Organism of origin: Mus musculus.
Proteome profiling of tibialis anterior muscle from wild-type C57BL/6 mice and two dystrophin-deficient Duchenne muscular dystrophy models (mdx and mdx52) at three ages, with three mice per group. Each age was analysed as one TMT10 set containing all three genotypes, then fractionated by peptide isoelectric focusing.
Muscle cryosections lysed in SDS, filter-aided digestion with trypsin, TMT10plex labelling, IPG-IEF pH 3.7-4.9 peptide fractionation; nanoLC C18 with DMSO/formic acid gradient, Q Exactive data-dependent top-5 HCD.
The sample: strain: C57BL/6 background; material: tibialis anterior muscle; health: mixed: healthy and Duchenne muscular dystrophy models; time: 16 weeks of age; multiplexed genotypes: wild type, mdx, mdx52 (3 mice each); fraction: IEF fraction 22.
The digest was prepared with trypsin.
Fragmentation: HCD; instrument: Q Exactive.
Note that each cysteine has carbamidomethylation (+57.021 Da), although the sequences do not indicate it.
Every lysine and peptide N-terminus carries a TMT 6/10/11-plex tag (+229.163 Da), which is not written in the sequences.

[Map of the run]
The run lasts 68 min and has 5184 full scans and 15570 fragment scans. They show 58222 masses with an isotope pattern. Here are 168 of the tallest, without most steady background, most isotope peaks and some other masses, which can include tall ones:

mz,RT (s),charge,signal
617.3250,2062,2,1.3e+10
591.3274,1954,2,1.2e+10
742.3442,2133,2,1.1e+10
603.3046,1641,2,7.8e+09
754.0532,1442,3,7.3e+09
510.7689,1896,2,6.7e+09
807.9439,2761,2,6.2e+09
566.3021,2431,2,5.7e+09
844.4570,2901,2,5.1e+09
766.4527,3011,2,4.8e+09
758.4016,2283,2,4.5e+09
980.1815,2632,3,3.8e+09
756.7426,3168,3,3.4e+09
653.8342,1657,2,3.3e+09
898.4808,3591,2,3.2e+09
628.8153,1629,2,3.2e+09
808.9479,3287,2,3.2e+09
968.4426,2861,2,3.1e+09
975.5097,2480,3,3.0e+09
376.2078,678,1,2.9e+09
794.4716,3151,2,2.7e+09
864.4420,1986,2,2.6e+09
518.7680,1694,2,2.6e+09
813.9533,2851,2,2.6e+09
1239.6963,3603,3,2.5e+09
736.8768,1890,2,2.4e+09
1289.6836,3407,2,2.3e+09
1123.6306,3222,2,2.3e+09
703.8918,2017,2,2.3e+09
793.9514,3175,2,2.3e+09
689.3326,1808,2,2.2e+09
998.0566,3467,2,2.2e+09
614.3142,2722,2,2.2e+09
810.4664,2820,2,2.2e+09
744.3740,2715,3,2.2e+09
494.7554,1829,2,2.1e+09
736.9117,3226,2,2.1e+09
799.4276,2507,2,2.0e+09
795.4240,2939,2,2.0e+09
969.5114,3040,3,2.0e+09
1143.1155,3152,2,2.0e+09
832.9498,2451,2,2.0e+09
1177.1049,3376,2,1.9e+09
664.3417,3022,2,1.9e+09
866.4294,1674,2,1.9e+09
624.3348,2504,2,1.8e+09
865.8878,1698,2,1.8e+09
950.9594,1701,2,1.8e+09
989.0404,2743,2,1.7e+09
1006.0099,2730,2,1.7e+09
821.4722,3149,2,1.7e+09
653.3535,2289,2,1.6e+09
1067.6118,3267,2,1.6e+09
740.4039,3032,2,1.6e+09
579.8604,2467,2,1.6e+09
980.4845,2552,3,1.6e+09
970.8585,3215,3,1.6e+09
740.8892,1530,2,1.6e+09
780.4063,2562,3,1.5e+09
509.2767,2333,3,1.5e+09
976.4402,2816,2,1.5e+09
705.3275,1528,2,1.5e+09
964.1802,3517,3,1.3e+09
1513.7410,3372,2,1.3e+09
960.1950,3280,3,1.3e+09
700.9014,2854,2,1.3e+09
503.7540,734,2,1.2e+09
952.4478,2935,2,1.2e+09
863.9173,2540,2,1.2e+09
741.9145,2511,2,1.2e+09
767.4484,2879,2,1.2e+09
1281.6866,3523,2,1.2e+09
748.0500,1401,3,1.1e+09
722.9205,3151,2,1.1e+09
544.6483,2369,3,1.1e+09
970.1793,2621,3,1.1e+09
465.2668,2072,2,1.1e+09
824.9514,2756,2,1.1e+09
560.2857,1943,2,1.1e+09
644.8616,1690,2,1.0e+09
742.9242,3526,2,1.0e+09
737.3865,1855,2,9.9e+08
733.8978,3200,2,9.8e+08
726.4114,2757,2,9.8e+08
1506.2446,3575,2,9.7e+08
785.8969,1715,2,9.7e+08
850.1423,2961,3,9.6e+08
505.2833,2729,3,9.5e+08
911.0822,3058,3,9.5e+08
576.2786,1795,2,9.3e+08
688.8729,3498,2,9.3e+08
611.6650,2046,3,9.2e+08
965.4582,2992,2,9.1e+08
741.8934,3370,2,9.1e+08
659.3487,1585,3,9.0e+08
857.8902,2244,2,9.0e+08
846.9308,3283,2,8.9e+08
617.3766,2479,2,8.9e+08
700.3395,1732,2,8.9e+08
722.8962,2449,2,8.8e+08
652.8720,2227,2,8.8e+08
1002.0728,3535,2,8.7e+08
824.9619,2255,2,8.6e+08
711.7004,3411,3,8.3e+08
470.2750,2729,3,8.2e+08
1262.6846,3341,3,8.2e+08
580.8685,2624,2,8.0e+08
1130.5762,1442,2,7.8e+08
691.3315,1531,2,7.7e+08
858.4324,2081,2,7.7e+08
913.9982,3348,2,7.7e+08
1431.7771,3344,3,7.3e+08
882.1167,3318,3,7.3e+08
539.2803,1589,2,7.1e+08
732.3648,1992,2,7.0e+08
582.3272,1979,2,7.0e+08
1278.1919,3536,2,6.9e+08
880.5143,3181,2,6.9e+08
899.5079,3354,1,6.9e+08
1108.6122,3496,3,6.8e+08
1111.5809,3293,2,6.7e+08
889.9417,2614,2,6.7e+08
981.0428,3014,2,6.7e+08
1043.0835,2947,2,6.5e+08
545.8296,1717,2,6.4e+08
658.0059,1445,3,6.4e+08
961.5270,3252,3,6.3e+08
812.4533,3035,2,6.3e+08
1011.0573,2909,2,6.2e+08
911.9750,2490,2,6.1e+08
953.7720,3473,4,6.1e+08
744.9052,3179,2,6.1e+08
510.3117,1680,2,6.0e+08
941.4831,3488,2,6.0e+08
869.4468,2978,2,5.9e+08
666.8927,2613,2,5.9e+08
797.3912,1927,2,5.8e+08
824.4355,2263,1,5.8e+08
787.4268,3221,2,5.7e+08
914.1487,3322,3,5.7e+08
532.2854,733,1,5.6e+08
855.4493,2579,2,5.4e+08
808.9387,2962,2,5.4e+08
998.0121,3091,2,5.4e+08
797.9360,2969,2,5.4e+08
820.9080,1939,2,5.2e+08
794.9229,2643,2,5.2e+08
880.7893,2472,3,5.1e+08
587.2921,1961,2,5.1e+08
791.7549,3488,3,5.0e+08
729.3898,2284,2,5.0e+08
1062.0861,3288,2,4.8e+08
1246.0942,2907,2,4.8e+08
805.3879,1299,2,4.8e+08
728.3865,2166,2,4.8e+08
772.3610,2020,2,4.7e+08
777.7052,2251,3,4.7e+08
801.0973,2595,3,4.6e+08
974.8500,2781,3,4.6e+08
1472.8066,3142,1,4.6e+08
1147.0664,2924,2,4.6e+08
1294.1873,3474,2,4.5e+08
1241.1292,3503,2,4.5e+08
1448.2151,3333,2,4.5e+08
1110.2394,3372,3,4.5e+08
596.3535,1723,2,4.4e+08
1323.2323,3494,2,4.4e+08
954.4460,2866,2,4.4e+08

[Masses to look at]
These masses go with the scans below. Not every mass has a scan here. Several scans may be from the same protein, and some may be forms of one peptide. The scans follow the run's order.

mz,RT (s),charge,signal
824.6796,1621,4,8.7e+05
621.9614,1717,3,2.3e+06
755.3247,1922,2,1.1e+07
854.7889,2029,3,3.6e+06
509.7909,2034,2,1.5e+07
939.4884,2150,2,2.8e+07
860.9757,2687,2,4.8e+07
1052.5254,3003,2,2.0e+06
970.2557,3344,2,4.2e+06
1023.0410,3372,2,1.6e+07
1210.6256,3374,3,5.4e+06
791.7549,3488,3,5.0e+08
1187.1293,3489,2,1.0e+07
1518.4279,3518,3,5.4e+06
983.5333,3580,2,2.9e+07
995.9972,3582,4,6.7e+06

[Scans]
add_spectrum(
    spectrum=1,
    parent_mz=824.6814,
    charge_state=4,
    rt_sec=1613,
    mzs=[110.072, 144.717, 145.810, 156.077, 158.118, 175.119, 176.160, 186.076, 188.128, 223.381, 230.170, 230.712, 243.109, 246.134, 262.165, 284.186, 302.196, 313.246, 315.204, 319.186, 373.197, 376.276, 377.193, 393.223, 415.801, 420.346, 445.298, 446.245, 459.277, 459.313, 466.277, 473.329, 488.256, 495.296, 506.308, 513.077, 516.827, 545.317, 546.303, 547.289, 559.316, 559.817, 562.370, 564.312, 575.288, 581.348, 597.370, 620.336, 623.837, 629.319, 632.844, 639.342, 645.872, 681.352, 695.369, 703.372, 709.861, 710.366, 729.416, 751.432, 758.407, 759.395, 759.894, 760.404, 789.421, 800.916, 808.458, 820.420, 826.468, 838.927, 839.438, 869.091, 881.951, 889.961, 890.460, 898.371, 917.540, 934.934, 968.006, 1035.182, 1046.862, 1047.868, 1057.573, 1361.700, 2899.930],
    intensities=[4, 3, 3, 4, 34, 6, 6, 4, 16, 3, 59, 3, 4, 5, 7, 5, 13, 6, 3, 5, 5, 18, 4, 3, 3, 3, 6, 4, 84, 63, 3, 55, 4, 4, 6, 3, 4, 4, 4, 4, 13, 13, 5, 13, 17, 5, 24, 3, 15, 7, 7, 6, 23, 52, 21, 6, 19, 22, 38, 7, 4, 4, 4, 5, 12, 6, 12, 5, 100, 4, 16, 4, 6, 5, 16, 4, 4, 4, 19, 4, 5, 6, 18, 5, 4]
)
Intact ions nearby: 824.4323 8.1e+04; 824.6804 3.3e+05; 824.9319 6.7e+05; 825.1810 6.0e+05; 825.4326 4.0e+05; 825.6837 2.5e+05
Sequence: QKSDAEEDGVTGSQDEEDSKPK - 0.99
From: Calnexin (Canx, P35564)
Annotated peaks:
tag ion: 230.170
y1: 376.276
y3++: 415.801
KS internal: 445.298
b4++: 459.277
y4++: 459.313
y2: 473.329
y5++: 516.827
b6++: 559.316
b6++ iso1: 559.817
y6++: 581.348
b7++: 623.837
y7++: 645.872
b8++: 681.352
b9++: 709.861
b9++ iso1: 710.366
y9-H2O++: 758.407
b10++: 759.395
b10++ iso1: 759.894
b11-H2O++: 800.916
prec-NH3++++: 820.420
y11++: 839.438
b13++: 881.951
y12++: 889.961
b4: 917.540
y14++: 968.006
b8: 1361.700

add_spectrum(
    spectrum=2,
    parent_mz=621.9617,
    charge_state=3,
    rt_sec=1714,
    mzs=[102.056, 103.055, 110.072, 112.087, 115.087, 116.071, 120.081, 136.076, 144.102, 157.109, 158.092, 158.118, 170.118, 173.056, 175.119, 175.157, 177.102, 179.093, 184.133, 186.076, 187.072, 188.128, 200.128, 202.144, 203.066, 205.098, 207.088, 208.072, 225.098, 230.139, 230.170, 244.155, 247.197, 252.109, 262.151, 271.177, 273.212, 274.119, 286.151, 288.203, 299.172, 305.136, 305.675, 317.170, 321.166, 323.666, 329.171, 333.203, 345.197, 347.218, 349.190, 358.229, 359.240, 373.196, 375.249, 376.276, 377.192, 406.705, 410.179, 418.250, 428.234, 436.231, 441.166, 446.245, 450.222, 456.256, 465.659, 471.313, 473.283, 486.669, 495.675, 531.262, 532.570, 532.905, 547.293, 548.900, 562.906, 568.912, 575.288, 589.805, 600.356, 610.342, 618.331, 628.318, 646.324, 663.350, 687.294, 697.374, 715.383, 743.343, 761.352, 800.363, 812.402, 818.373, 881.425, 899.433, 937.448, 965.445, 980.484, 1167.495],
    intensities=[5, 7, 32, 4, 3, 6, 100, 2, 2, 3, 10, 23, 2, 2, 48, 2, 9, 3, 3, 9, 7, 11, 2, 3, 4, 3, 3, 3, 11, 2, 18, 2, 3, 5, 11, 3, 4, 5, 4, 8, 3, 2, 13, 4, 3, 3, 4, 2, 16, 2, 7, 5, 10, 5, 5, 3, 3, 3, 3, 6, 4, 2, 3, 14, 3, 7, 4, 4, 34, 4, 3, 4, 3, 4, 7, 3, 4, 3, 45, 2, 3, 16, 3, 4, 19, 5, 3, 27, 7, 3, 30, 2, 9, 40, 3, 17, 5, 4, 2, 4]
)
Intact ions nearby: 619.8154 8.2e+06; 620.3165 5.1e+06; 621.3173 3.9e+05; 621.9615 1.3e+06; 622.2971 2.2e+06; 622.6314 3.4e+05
Sequence: DTEAN(+0.98)GFSDSHNALR - 0.99
From: Nuclear pore membrane glycoprotein 210 (Nup210, Q9QY81)
Annotated peaks:
immonium E: 102.056
immonium H: 110.072
immonium R-NH3: 112.087
immonium F: 120.081
y1-H2O: 157.109
y1-NH3: 158.092
N(+0.98)G internal: 173.056
y1: 175.119
GF-CO internal: 177.102
AN(+0.98) internal: 187.072
SD internal: 203.066
GF internal: 205.098
SH-H2O internal: 207.088
SH internal: 225.098
tag ion: 230.170
HN internal: 252.109
y2-NH3: 271.177
y2: 288.203
NAL internal: 299.172
y5++: 305.675
b1: 345.197
y6++: 349.190
y3: 359.240
y7++: 406.705
SHNA internal: 410.179
a2: 418.250
b2-H2O: 428.234
HNAL internal: 436.231
b2: 446.245
y8++: 450.222
y4-NH3: 456.256
y4: 473.283
a3: 547.293
b3: 575.288
y5: 610.342
a4: 618.331
b4-H2O: 628.318
b4: 646.324
b11-H2O++: 687.294
y6: 697.374
b5-H2O: 743.343
b5: 761.352
b6-H2O: 800.363
y7: 812.402
b6: 818.373
y8-H2O: 881.425
y8: 899.433
a7: 937.448
b7: 965.445
b9: 1167.495

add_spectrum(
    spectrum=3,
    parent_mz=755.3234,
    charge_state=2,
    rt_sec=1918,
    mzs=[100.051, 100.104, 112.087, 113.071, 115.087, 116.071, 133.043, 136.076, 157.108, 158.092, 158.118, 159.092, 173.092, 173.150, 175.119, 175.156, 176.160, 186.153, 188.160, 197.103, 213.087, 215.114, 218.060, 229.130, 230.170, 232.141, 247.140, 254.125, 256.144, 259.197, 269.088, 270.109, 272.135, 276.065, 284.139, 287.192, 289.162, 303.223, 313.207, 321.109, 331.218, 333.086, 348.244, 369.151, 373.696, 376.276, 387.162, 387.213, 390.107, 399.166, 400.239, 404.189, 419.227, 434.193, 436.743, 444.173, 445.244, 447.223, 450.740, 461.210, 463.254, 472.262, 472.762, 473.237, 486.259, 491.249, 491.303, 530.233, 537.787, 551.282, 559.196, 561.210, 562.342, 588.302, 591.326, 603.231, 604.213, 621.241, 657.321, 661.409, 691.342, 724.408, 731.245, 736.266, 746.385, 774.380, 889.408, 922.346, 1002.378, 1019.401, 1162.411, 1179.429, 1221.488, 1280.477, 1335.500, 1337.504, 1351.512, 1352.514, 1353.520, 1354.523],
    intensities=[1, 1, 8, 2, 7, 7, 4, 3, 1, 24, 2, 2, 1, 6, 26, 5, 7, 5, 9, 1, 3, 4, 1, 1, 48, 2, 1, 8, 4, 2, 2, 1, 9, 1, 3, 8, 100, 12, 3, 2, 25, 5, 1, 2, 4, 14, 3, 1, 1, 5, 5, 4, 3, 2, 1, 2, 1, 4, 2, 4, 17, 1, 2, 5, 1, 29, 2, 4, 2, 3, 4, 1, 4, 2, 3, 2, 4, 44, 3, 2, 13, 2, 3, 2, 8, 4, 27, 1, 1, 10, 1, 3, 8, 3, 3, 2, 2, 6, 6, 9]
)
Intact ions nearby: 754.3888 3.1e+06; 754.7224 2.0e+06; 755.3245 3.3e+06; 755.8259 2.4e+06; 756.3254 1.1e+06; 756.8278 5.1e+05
Sequence: TCPWDCGDGGR - 0.99
From: Tenascin XB (Tnxb, A0A5F8MPH8)
Annotated peaks:
immonium R-NH3: 112.087
immonium C(cam): 133.043
y1-H2O: 157.108
y1-NH3: 158.092
immonium W: 159.092
y1: 175.119
y2-NH3: 215.114
CG internal: 218.060
tag ion: 230.170
y2: 232.141
PW-CO internal: 256.144
y3-NH3: 272.135
DC internal: 276.065
PW internal: 284.139
y3: 289.162
a1: 303.223
b1: 331.218
DCG internal: 333.086
y4-NH3: 387.162
CGDG internal: 390.107
PWD internal: 399.166
y4: 404.189
CPW internal: 444.173
y5: 461.210
a2: 463.254
b2-H2O: 473.237
b2: 491.249
CPWD internal: 559.196
b3: 588.302
y6-H2O: 603.231
y6-NH3: 604.213
y6: 621.241
PWDCGD internal: 731.245
y7: 736.266
a4: 746.385
b4: 774.380
b5: 889.408
y8: 922.346
y9-NH3: 1002.378
y9: 1019.401
y10-NH3: 1162.411
y10: 1179.429
b8: 1221.488

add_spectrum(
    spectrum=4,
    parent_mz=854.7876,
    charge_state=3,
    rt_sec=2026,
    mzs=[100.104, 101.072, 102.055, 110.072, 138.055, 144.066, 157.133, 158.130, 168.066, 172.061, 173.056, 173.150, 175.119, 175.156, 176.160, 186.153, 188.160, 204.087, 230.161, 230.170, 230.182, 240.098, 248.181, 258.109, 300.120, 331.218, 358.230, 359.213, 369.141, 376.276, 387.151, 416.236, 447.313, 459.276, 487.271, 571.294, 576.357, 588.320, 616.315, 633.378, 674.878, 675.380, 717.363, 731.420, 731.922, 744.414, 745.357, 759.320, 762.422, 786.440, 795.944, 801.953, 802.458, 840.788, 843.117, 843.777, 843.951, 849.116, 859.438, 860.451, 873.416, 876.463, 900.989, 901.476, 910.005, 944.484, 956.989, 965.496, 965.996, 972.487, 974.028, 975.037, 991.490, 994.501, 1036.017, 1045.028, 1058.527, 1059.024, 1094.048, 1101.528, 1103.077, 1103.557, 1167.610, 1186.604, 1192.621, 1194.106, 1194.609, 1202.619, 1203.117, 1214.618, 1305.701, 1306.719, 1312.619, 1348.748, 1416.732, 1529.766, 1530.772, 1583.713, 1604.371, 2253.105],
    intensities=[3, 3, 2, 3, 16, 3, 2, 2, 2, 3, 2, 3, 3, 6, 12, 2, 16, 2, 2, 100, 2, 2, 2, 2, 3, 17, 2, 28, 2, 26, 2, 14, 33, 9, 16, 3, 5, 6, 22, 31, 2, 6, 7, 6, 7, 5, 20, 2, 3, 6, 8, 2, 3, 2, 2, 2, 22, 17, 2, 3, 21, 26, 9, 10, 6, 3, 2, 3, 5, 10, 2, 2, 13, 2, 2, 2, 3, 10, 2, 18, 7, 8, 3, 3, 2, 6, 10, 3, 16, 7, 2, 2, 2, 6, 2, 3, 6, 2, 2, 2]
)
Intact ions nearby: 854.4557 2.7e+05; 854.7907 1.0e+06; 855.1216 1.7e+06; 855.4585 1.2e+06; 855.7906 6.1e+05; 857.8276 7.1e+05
Sequence: EGAEEQVEIKDNEGEAK - 0.99
From: Cell growth regulator with EF hand domain protein 1 (Cgref1, Q8R1U2)
Annotated peaks:
immonium Q: 101.072
immonium E: 102.055
tag ion: 230.170
EQ-H2O internal: 240.098
EQ internal: 258.109
a1: 331.218
b1: 359.213
EEQ-H2O internal: 369.141
y1: 376.276
EEQ internal: 387.151
b2: 416.236
y2: 447.313
a3: 459.276
b3: 487.271
y3: 576.357
a4: 588.320
b4: 616.315
y4: 633.378
y8++: 674.878
a5: 717.363
y9++: 731.420
y9++ iso1: 731.922
y5-H2O: 744.414
b5: 745.357
y5: 762.422
b10++: 786.440
y10++: 795.944
b11++: 843.951
prec-NH3+++: 849.116
y6-NH3: 859.438
b6: 873.416
y6: 876.463
a7: 944.484
b13-NH3++: 956.989
b13++: 965.496
b13++ iso1: 965.996
b7: 972.487
y13++: 974.028
y7: 991.490
b15++: 1058.527
b16++: 1094.048
b8: 1101.528
b9: 1214.618
y8: 1348.748

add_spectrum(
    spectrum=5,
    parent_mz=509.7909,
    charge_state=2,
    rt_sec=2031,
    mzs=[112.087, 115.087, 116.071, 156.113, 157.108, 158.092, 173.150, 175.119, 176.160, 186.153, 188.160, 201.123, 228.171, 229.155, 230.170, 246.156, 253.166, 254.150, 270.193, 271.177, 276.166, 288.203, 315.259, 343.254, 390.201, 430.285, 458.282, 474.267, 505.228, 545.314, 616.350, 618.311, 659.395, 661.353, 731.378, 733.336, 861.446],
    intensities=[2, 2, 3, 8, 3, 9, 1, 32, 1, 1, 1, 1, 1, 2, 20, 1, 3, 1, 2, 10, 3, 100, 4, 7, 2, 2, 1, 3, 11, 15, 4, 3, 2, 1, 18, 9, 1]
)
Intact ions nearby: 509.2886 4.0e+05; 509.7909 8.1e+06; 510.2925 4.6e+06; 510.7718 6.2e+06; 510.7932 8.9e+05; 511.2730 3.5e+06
Sequence: LSDADLR - 0.99
From: Cytochrome P450 4B1 (Cyp4b1, Q64462)
Annotated peaks:
immonium R-NH3: 112.087
y1-H2O: 157.108
y1-NH3: 158.092
y1: 175.119
tag ion: 230.170
y2-H2O: 270.193
y2-NH3: 271.177
y2: 288.203
a1: 315.259
b1: 343.254
b2: 430.285
y4: 474.267
b3: 545.314
b4: 616.350
b5: 731.378

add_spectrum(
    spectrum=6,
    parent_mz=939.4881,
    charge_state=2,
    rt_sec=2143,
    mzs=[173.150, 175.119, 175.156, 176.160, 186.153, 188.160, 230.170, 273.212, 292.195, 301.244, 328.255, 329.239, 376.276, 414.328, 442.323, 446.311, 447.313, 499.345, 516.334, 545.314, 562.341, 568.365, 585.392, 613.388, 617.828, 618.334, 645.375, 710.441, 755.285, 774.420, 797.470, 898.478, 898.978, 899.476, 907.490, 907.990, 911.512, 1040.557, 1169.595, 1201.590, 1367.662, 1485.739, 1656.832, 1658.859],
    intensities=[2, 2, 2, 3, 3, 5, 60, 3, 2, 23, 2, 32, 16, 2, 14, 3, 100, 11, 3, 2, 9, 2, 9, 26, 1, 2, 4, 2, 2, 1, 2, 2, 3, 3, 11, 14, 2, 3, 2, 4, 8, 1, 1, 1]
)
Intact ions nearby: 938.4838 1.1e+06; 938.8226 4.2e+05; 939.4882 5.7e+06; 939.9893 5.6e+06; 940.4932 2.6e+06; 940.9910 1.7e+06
Sequence: VLGNPSNEEM(+15.99)N(+0.98)AK - 0.99
From: Myosin light chain 1/3, skeletal muscle isoform (Myl1, P05977)
Annotated peaks:
tag ion: 230.170
a1: 301.244
b1: 329.239
y1: 376.276
a2: 414.328
b2: 442.323
y2: 447.313
b3: 499.345
y3-NH3: 545.314
y3: 562.341
a4: 585.392
b4: 613.388
y4-CH4SO: 645.375
b5: 710.441
y5-CH4SO: 774.420
b6: 797.470
prec-CH4SO++: 907.490
prec-CH4SO++ iso1: 907.990
b7: 911.512
b8: 1040.557
b9: 1169.595
y9-CH4SO: 1201.590
b11-CH4SO: 1367.662
y12-CH4SO: 1485.739

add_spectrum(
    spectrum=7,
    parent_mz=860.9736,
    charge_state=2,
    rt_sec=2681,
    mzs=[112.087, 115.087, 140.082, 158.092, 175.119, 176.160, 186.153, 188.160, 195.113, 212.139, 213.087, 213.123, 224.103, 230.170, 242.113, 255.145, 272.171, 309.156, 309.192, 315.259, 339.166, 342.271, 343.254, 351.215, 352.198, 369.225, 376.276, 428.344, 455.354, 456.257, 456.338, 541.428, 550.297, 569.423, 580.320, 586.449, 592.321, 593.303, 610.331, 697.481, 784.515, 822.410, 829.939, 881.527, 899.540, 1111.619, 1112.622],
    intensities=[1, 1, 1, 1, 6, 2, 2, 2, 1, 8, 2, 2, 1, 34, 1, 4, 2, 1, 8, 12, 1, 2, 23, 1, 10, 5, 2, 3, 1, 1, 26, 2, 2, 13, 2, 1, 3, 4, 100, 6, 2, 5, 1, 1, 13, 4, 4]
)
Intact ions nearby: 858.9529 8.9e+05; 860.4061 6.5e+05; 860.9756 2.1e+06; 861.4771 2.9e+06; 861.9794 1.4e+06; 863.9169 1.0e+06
Sequence: ILIQSDPDPGSPPR - 0.99
From: Tenascin XB (Tnxb, A0A5F8MPH8)
Annotated peaks:
immonium R-NH3: 112.087
y1-NH3: 158.092
y1: 175.119
PP internal: 195.113
DP internal: 213.087
PGS-H2O internal: 224.103
tag ion: 230.170
PGS internal: 242.113
y2-NH3: 255.145
y2: 272.171
a1: 315.259
PGSP internal: 339.166
b1: 343.254
y3-H2O: 351.215
y3-NH3: 352.198
y3: 369.225
a2: 428.344
y4: 456.257
b2: 456.338
a3: 541.428
b3: 569.423
y6-H2O: 592.321
y6-NH3: 593.303
y6: 610.331
b4: 697.481
b5: 784.515
y8: 822.410
b6-H2O: 881.527
b6: 899.540
b8: 1111.619
b8 iso1: 1112.622

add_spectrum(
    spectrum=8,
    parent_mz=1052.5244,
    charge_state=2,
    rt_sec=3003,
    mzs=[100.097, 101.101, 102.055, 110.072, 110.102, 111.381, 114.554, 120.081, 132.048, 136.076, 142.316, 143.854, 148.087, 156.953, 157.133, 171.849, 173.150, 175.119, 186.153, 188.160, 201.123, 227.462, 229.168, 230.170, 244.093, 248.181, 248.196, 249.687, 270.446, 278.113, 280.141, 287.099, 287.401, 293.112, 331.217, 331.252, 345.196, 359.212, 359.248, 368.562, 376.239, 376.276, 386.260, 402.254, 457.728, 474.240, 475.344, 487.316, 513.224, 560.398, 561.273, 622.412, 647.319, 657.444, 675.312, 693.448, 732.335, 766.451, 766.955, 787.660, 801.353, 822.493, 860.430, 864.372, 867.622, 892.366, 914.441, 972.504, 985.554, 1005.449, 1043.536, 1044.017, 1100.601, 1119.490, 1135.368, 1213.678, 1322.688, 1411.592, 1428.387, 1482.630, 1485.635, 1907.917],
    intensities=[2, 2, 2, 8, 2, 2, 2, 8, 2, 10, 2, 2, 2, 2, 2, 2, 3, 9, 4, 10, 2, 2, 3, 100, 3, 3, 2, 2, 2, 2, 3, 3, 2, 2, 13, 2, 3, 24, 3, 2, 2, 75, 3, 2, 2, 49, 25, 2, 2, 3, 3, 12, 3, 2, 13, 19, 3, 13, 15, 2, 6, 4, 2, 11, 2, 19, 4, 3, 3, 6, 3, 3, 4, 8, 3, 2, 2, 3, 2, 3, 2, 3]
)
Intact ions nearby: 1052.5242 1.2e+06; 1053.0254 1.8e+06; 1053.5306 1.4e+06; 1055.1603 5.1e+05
Sequence: EDSNGCINYEAFVK - 0.99
From: Myosin light chain 1/3, skeletal muscle isoform (Myl1, P05977) (or a close relative)
Annotated peaks:
immonium E: 102.055
immonium F: 120.081
immonium Y: 136.076
tag ion: 230.170
NY internal: 278.113
YE internal: 293.112
a1: 331.217
b1: 359.212
y1-NH3: 359.248
y1: 376.276
b2: 474.240
y2: 475.344
b3: 561.273
y3: 622.412
a4: 647.319
b4: 675.312
y4: 693.448
b5: 732.335
y5: 822.493
a6: 864.372
b6: 892.366
y6: 985.554
b7: 1005.449
prec-NH3++: 1044.017
b8: 1119.490
b10: 1411.592
b11: 1482.630

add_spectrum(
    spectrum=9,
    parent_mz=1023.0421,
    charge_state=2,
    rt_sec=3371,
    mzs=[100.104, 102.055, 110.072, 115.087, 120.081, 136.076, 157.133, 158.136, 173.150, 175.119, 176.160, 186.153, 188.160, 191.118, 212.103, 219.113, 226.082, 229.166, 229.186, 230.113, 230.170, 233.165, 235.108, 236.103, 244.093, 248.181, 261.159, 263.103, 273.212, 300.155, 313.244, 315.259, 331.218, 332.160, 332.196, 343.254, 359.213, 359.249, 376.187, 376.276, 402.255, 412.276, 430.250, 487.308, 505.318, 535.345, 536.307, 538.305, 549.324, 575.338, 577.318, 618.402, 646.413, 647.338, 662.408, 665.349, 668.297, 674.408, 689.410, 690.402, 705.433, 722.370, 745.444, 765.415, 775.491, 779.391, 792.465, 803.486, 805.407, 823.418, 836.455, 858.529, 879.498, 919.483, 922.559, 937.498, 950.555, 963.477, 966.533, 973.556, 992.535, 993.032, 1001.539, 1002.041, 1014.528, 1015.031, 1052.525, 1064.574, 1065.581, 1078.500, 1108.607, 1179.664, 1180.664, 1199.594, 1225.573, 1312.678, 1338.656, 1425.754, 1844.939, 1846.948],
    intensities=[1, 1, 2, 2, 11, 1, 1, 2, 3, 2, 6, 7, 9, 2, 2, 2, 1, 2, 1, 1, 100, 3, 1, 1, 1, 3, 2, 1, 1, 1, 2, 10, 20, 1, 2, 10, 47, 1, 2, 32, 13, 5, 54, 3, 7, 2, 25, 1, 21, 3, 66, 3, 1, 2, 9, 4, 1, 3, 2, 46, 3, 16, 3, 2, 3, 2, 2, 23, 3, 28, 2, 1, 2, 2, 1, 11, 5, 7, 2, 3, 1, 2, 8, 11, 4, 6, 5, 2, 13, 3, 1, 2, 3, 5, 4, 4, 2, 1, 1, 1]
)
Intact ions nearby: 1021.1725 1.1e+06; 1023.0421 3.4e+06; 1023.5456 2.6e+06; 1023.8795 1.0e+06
Sequence: EAFLLFDRTGECK selected as M+1 - 0.90
From: Myosin light chain 1/3, skeletal muscle isoform (Myl1, P05977)
Annotated peaks:
immonium E: 102.055
immonium F: 120.081
AF-CO internal: 191.118
AF internal: 219.113
tag ion: 230.170
FL-CO internal: 233.165
FD-CO internal: 235.108
FL internal: 261.159
FD internal: 263.103
a1: 331.218
AFL internal: 332.196
b1: 359.213
y1-NH3: 359.249
LFD internal: 376.187
y1: 376.276
a2: 402.255
b2: 430.250
y2: 536.307
a3: 549.324
b3: 577.318
y3-H2O: 647.338
a4: 662.408
y3: 665.349
b4: 690.402
y4: 722.370
a5: 775.491
b5: 803.486
y5-H2O: 805.407
y5: 823.418
a6: 922.559
b6: 950.555
b7: 1065.581

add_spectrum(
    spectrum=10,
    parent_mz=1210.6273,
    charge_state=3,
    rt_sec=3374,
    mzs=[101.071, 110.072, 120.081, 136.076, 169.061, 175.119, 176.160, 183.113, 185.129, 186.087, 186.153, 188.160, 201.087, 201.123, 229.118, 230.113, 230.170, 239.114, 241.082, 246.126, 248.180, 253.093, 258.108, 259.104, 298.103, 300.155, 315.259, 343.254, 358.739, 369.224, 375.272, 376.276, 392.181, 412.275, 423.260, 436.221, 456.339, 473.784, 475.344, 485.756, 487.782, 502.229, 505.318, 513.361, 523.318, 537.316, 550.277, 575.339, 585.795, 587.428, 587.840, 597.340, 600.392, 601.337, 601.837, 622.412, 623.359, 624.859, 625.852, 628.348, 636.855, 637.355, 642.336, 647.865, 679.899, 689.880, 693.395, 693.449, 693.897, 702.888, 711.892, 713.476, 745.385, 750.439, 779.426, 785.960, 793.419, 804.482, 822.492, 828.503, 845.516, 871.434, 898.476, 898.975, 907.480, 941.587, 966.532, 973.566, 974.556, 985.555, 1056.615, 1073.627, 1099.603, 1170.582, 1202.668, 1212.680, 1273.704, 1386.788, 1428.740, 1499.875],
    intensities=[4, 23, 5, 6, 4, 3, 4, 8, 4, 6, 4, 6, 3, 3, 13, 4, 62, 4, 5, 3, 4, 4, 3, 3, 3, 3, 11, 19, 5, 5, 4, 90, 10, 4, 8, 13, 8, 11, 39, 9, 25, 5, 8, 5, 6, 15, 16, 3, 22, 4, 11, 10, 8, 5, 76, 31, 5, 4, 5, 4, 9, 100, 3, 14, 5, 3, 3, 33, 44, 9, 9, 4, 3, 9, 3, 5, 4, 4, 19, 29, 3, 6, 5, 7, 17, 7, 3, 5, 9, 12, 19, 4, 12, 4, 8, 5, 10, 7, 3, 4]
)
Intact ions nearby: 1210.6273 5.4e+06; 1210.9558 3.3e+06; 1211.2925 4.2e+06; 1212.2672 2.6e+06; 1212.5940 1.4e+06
Relative to scan 8, the neutral mass is about 1525.83 Da heavier. The peaks in common include scan 8's y1, y2, y3, y4, y5 and y6.
Sequence: KEEEVEALLAGQEDSNGCINYEAFVK - 0.99
From: Myosin light chain 1/3, skeletal muscle isoform (Myl1, P05977)
Annotated peaks:
immonium Q: 101.071
immonium F: 120.081
immonium Y: 136.076
AL internal: 185.129
GQ internal: 186.087
EA internal: 201.087
EV-CO internal: 201.123
EV internal: 229.118
QE-CO internal: 230.113
tag ion: 230.170
QE internal: 258.108
SNG internal: 259.104
VEA internal: 300.155
b2++: 358.739
y1: 376.276
b3++: 423.260
y2: 475.344
b4++: 487.782
b5++: 537.316
b1: 587.428
b6++: 601.837
y3: 622.412
b7-H2O++: 628.348
b7++: 637.355
y4: 693.449
b8++: 693.897
b9++: 750.439
b10++: 785.960
y5-H2O: 804.482
y5: 822.492
b3: 845.516
b4: 974.556
y6: 985.555
b5: 1073.627
y7: 1099.603
y19-NH3++: 1170.582
b6: 1202.668
y8: 1212.680
b7: 1273.704
b8: 1386.788
b9: 1499.875

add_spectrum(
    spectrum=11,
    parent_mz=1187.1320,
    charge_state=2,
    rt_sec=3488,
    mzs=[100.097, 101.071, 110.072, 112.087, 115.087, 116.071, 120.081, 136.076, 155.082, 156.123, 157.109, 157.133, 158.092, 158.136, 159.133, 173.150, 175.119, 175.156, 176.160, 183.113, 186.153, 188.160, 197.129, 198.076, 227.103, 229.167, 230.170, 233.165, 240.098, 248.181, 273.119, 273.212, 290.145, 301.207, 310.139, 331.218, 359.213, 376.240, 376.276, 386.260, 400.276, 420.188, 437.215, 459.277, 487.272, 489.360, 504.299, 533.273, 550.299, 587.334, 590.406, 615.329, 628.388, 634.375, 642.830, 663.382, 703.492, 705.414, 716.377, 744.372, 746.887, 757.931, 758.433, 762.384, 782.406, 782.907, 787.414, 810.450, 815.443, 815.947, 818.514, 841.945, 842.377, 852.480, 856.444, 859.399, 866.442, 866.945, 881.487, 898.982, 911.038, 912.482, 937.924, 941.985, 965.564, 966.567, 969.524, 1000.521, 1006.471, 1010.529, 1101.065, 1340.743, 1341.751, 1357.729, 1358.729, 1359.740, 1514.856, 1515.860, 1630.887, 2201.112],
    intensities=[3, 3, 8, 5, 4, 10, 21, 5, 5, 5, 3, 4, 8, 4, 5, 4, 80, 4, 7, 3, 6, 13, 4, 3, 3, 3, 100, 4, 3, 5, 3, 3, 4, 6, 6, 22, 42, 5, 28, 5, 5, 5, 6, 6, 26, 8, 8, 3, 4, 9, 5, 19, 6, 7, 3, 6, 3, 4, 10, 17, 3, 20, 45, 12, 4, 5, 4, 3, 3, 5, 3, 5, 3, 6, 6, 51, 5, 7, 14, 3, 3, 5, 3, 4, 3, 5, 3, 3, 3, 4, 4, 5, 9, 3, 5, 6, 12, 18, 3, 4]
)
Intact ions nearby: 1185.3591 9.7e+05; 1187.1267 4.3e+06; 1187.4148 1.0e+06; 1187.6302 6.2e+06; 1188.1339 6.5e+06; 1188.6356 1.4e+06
Sequence: EQQEDFKEAFLLFDR - 0.99
From: Myosin light chain 1/3, skeletal muscle isoform (Myl1, P05977)
Annotated peaks:
immonium Q: 101.071
immonium R-NH3: 112.087
immonium F: 120.081
y1-H2O: 157.109
y1-NH3: 158.092
y1: 175.119
tag ion: 230.170
y2-NH3: 273.119
y2: 290.145
a1: 331.218
b1: 359.213
y3-NH3: 420.188
y3: 437.215
a2: 459.277
b2: 487.272
y4-NH3: 533.273
y4: 550.299
a3: 587.334
b3: 615.329
FKE internal: 634.375
y5: 663.382
FKEA internal: 705.414
a4: 716.377
b4: 744.372
b8++: 746.887
y10++: 757.931
b9++: 782.406
b9++ iso1: 782.907
y6: 810.450
y11++: 815.443
y11++ iso1: 815.947
b5-NH3: 842.377
b5: 859.399
y7: 881.487
b11++: 912.482
b6: 1006.471
y8: 1010.529
y10: 1514.856
y10 iso1: 1515.860

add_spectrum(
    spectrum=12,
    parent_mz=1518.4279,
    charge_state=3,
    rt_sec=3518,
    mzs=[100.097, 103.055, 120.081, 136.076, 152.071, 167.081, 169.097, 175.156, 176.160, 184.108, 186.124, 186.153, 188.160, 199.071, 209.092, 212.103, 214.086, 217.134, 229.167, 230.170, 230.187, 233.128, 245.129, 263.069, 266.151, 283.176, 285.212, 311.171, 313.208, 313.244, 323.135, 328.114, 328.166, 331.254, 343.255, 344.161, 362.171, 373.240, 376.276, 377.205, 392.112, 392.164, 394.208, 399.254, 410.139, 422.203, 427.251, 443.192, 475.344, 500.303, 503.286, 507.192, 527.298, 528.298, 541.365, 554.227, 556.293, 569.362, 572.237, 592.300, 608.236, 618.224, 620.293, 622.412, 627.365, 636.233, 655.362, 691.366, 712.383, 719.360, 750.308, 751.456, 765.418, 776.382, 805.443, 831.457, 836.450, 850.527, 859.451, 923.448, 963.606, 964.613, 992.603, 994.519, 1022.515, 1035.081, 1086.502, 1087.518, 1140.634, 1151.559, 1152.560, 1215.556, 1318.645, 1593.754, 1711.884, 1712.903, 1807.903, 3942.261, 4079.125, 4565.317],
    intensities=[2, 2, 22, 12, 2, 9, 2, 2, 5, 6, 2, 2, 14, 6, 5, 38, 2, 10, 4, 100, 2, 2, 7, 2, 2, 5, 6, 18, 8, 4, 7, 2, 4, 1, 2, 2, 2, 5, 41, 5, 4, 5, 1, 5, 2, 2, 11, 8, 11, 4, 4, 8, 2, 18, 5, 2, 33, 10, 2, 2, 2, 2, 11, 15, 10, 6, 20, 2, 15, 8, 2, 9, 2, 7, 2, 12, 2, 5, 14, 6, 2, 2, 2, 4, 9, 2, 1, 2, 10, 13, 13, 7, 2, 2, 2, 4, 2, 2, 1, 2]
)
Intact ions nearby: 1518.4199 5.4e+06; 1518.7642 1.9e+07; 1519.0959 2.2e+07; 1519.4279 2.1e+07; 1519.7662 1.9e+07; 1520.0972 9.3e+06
Sequence: M(+15.99)NEVGFYEPFM(+15.99)DEPNVIPNKPYTEEELVEFVK - 0.99
From: Calsequestrin-2 (Casq2, O09161)
Annotated peaks:
immonium F: 120.081
immonium Y: 136.076
tag ion: 230.170
PNV internal: 311.171
PYT-H2O internal: 344.161
PYT internal: 362.171
y1: 376.276
b1: 377.205
M(+15.99)DE internal: 392.112
PFM(+15.99) internal: 392.164
FM(+15.99)D internal: 410.139
b2-CH4SO: 427.251
y2: 475.344
PFM(+15.99)D internal: 507.192
b3-CH4SO: 556.293
PNK internal: 569.362
a3: 592.300
b3: 620.293
y3: 622.412
PFM(+15.99)DE internal: 636.233
b4-CH4SO: 655.362
a4: 691.366
b5-CH4SO: 712.383
b4: 719.360
y4: 751.456
b5: 776.382
y5: 850.527
b6-CH4SO: 859.451
b6: 923.448
y6: 963.606
y6 iso1: 964.613
b7-CH4SO: 1022.515
y13++: 1035.081
y15++: 1140.634
b8-CH4SO: 1151.559
b8-CH4SO iso1: 1152.560
b8: 1215.556
b23-NH3++: 1593.754

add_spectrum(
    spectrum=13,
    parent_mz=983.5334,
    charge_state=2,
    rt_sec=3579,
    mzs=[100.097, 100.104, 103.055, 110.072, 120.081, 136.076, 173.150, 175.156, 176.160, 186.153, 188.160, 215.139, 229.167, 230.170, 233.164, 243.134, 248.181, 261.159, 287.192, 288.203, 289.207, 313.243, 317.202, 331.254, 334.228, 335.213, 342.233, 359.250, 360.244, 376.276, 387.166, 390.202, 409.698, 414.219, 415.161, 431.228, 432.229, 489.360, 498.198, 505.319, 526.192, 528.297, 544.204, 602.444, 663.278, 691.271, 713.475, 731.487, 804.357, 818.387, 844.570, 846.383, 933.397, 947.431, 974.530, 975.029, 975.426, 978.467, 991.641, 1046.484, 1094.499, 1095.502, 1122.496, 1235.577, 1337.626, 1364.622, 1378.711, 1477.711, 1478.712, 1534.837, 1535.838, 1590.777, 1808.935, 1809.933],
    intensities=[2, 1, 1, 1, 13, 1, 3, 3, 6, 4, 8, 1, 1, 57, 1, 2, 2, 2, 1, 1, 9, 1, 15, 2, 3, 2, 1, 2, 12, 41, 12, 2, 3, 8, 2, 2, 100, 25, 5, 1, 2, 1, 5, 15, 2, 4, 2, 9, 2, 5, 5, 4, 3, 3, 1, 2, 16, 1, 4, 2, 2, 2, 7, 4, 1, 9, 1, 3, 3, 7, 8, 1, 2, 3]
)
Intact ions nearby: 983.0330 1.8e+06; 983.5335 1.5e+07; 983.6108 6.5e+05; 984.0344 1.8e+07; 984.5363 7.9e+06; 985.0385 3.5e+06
Sequence: SDPD(-18.01)GYEFLEILK - 0.80
From: Calsequestrin-2 (Casq2, O09161), if the peptide is right
Annotated peaks:
immonium F: 120.081
immonium Y: 136.076
LE-CO internal: 215.139
tag ion: 230.170
FL-CO internal: 233.164
LE internal: 243.134
FL internal: 261.159
a1: 289.207
b1: 317.202
y1-NH3: 359.250
y1: 376.276
EFL internal: 390.202
b2-H2O: 414.219
PD(-18.01)GY internal: 415.161
b2: 432.229
y2: 489.360
PD(-18.01)GYE internal: 544.204
y3: 602.444
PD(-18.01)GYEF internal: 691.271
y4-H2O: 713.475
y4: 731.487
a6: 818.387
y5: 844.570
b6: 846.383
a7: 947.431
prec-H2O++: 974.530
prec-H2O++ iso1: 975.029
b7: 975.426
y6: 991.641
a8: 1094.499
a8 iso1: 1095.502
b8: 1122.496
b9: 1235.577
b10: 1364.622
b11: 1477.711
b11 iso1: 1478.712
y11: 1534.837
y11 iso1: 1535.838
b12: 1590.777

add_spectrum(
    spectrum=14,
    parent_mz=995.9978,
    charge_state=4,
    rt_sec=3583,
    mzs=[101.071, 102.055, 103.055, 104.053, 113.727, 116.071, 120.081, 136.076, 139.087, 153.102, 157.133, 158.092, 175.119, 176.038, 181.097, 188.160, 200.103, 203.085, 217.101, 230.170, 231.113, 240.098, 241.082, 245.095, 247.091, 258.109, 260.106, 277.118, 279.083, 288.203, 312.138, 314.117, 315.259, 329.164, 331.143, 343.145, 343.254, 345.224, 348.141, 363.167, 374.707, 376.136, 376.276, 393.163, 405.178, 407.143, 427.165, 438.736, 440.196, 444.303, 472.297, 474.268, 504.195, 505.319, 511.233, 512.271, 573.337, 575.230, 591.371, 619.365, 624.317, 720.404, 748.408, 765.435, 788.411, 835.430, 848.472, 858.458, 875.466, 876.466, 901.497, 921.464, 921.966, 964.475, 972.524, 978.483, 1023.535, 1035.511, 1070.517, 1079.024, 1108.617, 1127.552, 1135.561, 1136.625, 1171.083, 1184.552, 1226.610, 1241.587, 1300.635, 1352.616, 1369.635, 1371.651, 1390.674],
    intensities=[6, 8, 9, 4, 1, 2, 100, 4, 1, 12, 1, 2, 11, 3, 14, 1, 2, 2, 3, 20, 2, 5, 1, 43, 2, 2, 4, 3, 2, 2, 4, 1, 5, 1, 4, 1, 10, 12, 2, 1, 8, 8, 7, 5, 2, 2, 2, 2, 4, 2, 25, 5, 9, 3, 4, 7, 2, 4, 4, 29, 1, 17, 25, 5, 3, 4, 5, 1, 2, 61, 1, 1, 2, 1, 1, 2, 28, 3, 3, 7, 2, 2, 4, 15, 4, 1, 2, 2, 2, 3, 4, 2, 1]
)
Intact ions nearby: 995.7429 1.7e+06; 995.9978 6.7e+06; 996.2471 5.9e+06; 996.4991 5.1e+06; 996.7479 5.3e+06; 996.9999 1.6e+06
Sequence: IEFEQFLPM(+15.99)MQAISNNKDQGGYEDFVEGLR selected as M+1 - 0.75; alternatively IEFEQFLPMM(+15.99)QAISNNKDQGGYEDFVEGLR selected as M+1 - 0.15; alternatively IEFEQFLP(+15.99)MMQAISNNKDQGGYEDFVEGLR selected as M+1 - 0.10
The doubt is over which residue is modified.
From: Myosin light chain 1/3, skeletal muscle isoform (Myl1, P05977)
Annotated peaks (top candidate):
immonium Q: 101.071
immonium E: 102.055
immonium M: 104.053
immonium F: 120.081
immonium Y: 136.076
y1-NH3: 158.092
y1: 175.119
QA internal: 200.103
PM(+15.99)-CO internal: 217.101
tag ion: 230.170
EQ-H2O internal: 240.098
PM(+15.99) internal: 245.095
EQ internal: 258.109
MQ internal: 260.106
EF internal: 277.118
M(+15.99)M internal: 279.083
y2: 288.203
a1: 315.259
MQA internal: 331.143
b1: 343.254
y3: 345.224
PM(+15.99)M internal: 376.136
FEQ internal: 405.178
M(+15.99)MQ internal: 407.143
a2: 444.303
b2: 472.297
y4: 474.268
PM(+15.99)MQ internal: 504.195
y5: 573.337
PM(+15.99)MQA internal: 575.230
a3: 591.371
b3: 619.365
y6: 720.404
b4: 748.408
y7: 835.430
a5: 848.472
b5-H2O: 858.458
b5: 876.466
y14++: 921.464
y14++ iso1: 921.966
y8: 964.475
y15++: 978.483
b6: 1023.535
y16++: 1035.511
y17-NH3++: 1070.517
y17++: 1079.024
a7: 1108.617
y18++: 1135.561
b7: 1136.625
y19++: 1171.083
y10: 1184.552
y20-NH3++: 1226.610
y11: 1241.587
y21++: 1300.635
y12-NH3: 1352.616
y12: 1369.635

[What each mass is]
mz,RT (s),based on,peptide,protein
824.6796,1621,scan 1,QKSDAEEDGVTGSQDEEDSKPK,Canx
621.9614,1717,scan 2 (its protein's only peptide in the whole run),DTEAN(+0.98)GFSDSHNALR,Nup210 (rests on one peptide)
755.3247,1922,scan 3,TCPWDCGDGGR,Tnxb
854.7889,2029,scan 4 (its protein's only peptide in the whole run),EGAEEQVEIKDNEGEAK,Cgref1 (rests on one peptide)
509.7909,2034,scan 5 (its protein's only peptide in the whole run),LSDADLR,Cyp4b1 (rests on one peptide)
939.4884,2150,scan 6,VLGNPSNEEM(+15.99)N(+0.98)AK,Myl1
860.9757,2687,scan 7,ILIQSDPDPGSPPR,Tnxb
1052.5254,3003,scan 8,EDSNGCINYEAFVK,Myl1 (or a close relative)
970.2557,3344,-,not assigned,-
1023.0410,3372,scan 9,EAFLLFDRTGECK selected as M+1,Myl1
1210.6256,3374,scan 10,KEEEVEALLAGQEDSNGCINYEAFVK,Myl1
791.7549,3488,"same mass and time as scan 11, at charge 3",EQQEDFKEAFLLFDR,Myl1
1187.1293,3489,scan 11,EQQEDFKEAFLLFDR,Myl1
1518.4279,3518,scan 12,M(+15.99)NEVGFYEPFM(+15.99)DEPNVIPNKPYTEEELVEFVK,Casq2
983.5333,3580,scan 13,SDPD(-18.01)GYEFLEILK (uncertain),"Casq2, if the peptide is right"
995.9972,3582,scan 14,IEFEQFLPM(+15.99)MQAISNNKDQGGYEDFVEGLR selected as M+1 (site uncertain),Myl1

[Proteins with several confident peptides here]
- Scans 3 and 7: 2 peptides of Tenascin XB (Tnxb, A0A5F8MPH8). These scans cover residues 328-338 and 1376-1389 of its 4356 residues.
- Scans 6, 8, 9, 10, 11 and 14: 6 peptides of Myosin light chain 1/3, skeletal muscle isoform (Myl1, P05977). These scans cover residues 44-63, 88-100, 102-131 and 158-183 of its 188 residues. 1 of the peptides could also come from a close relative.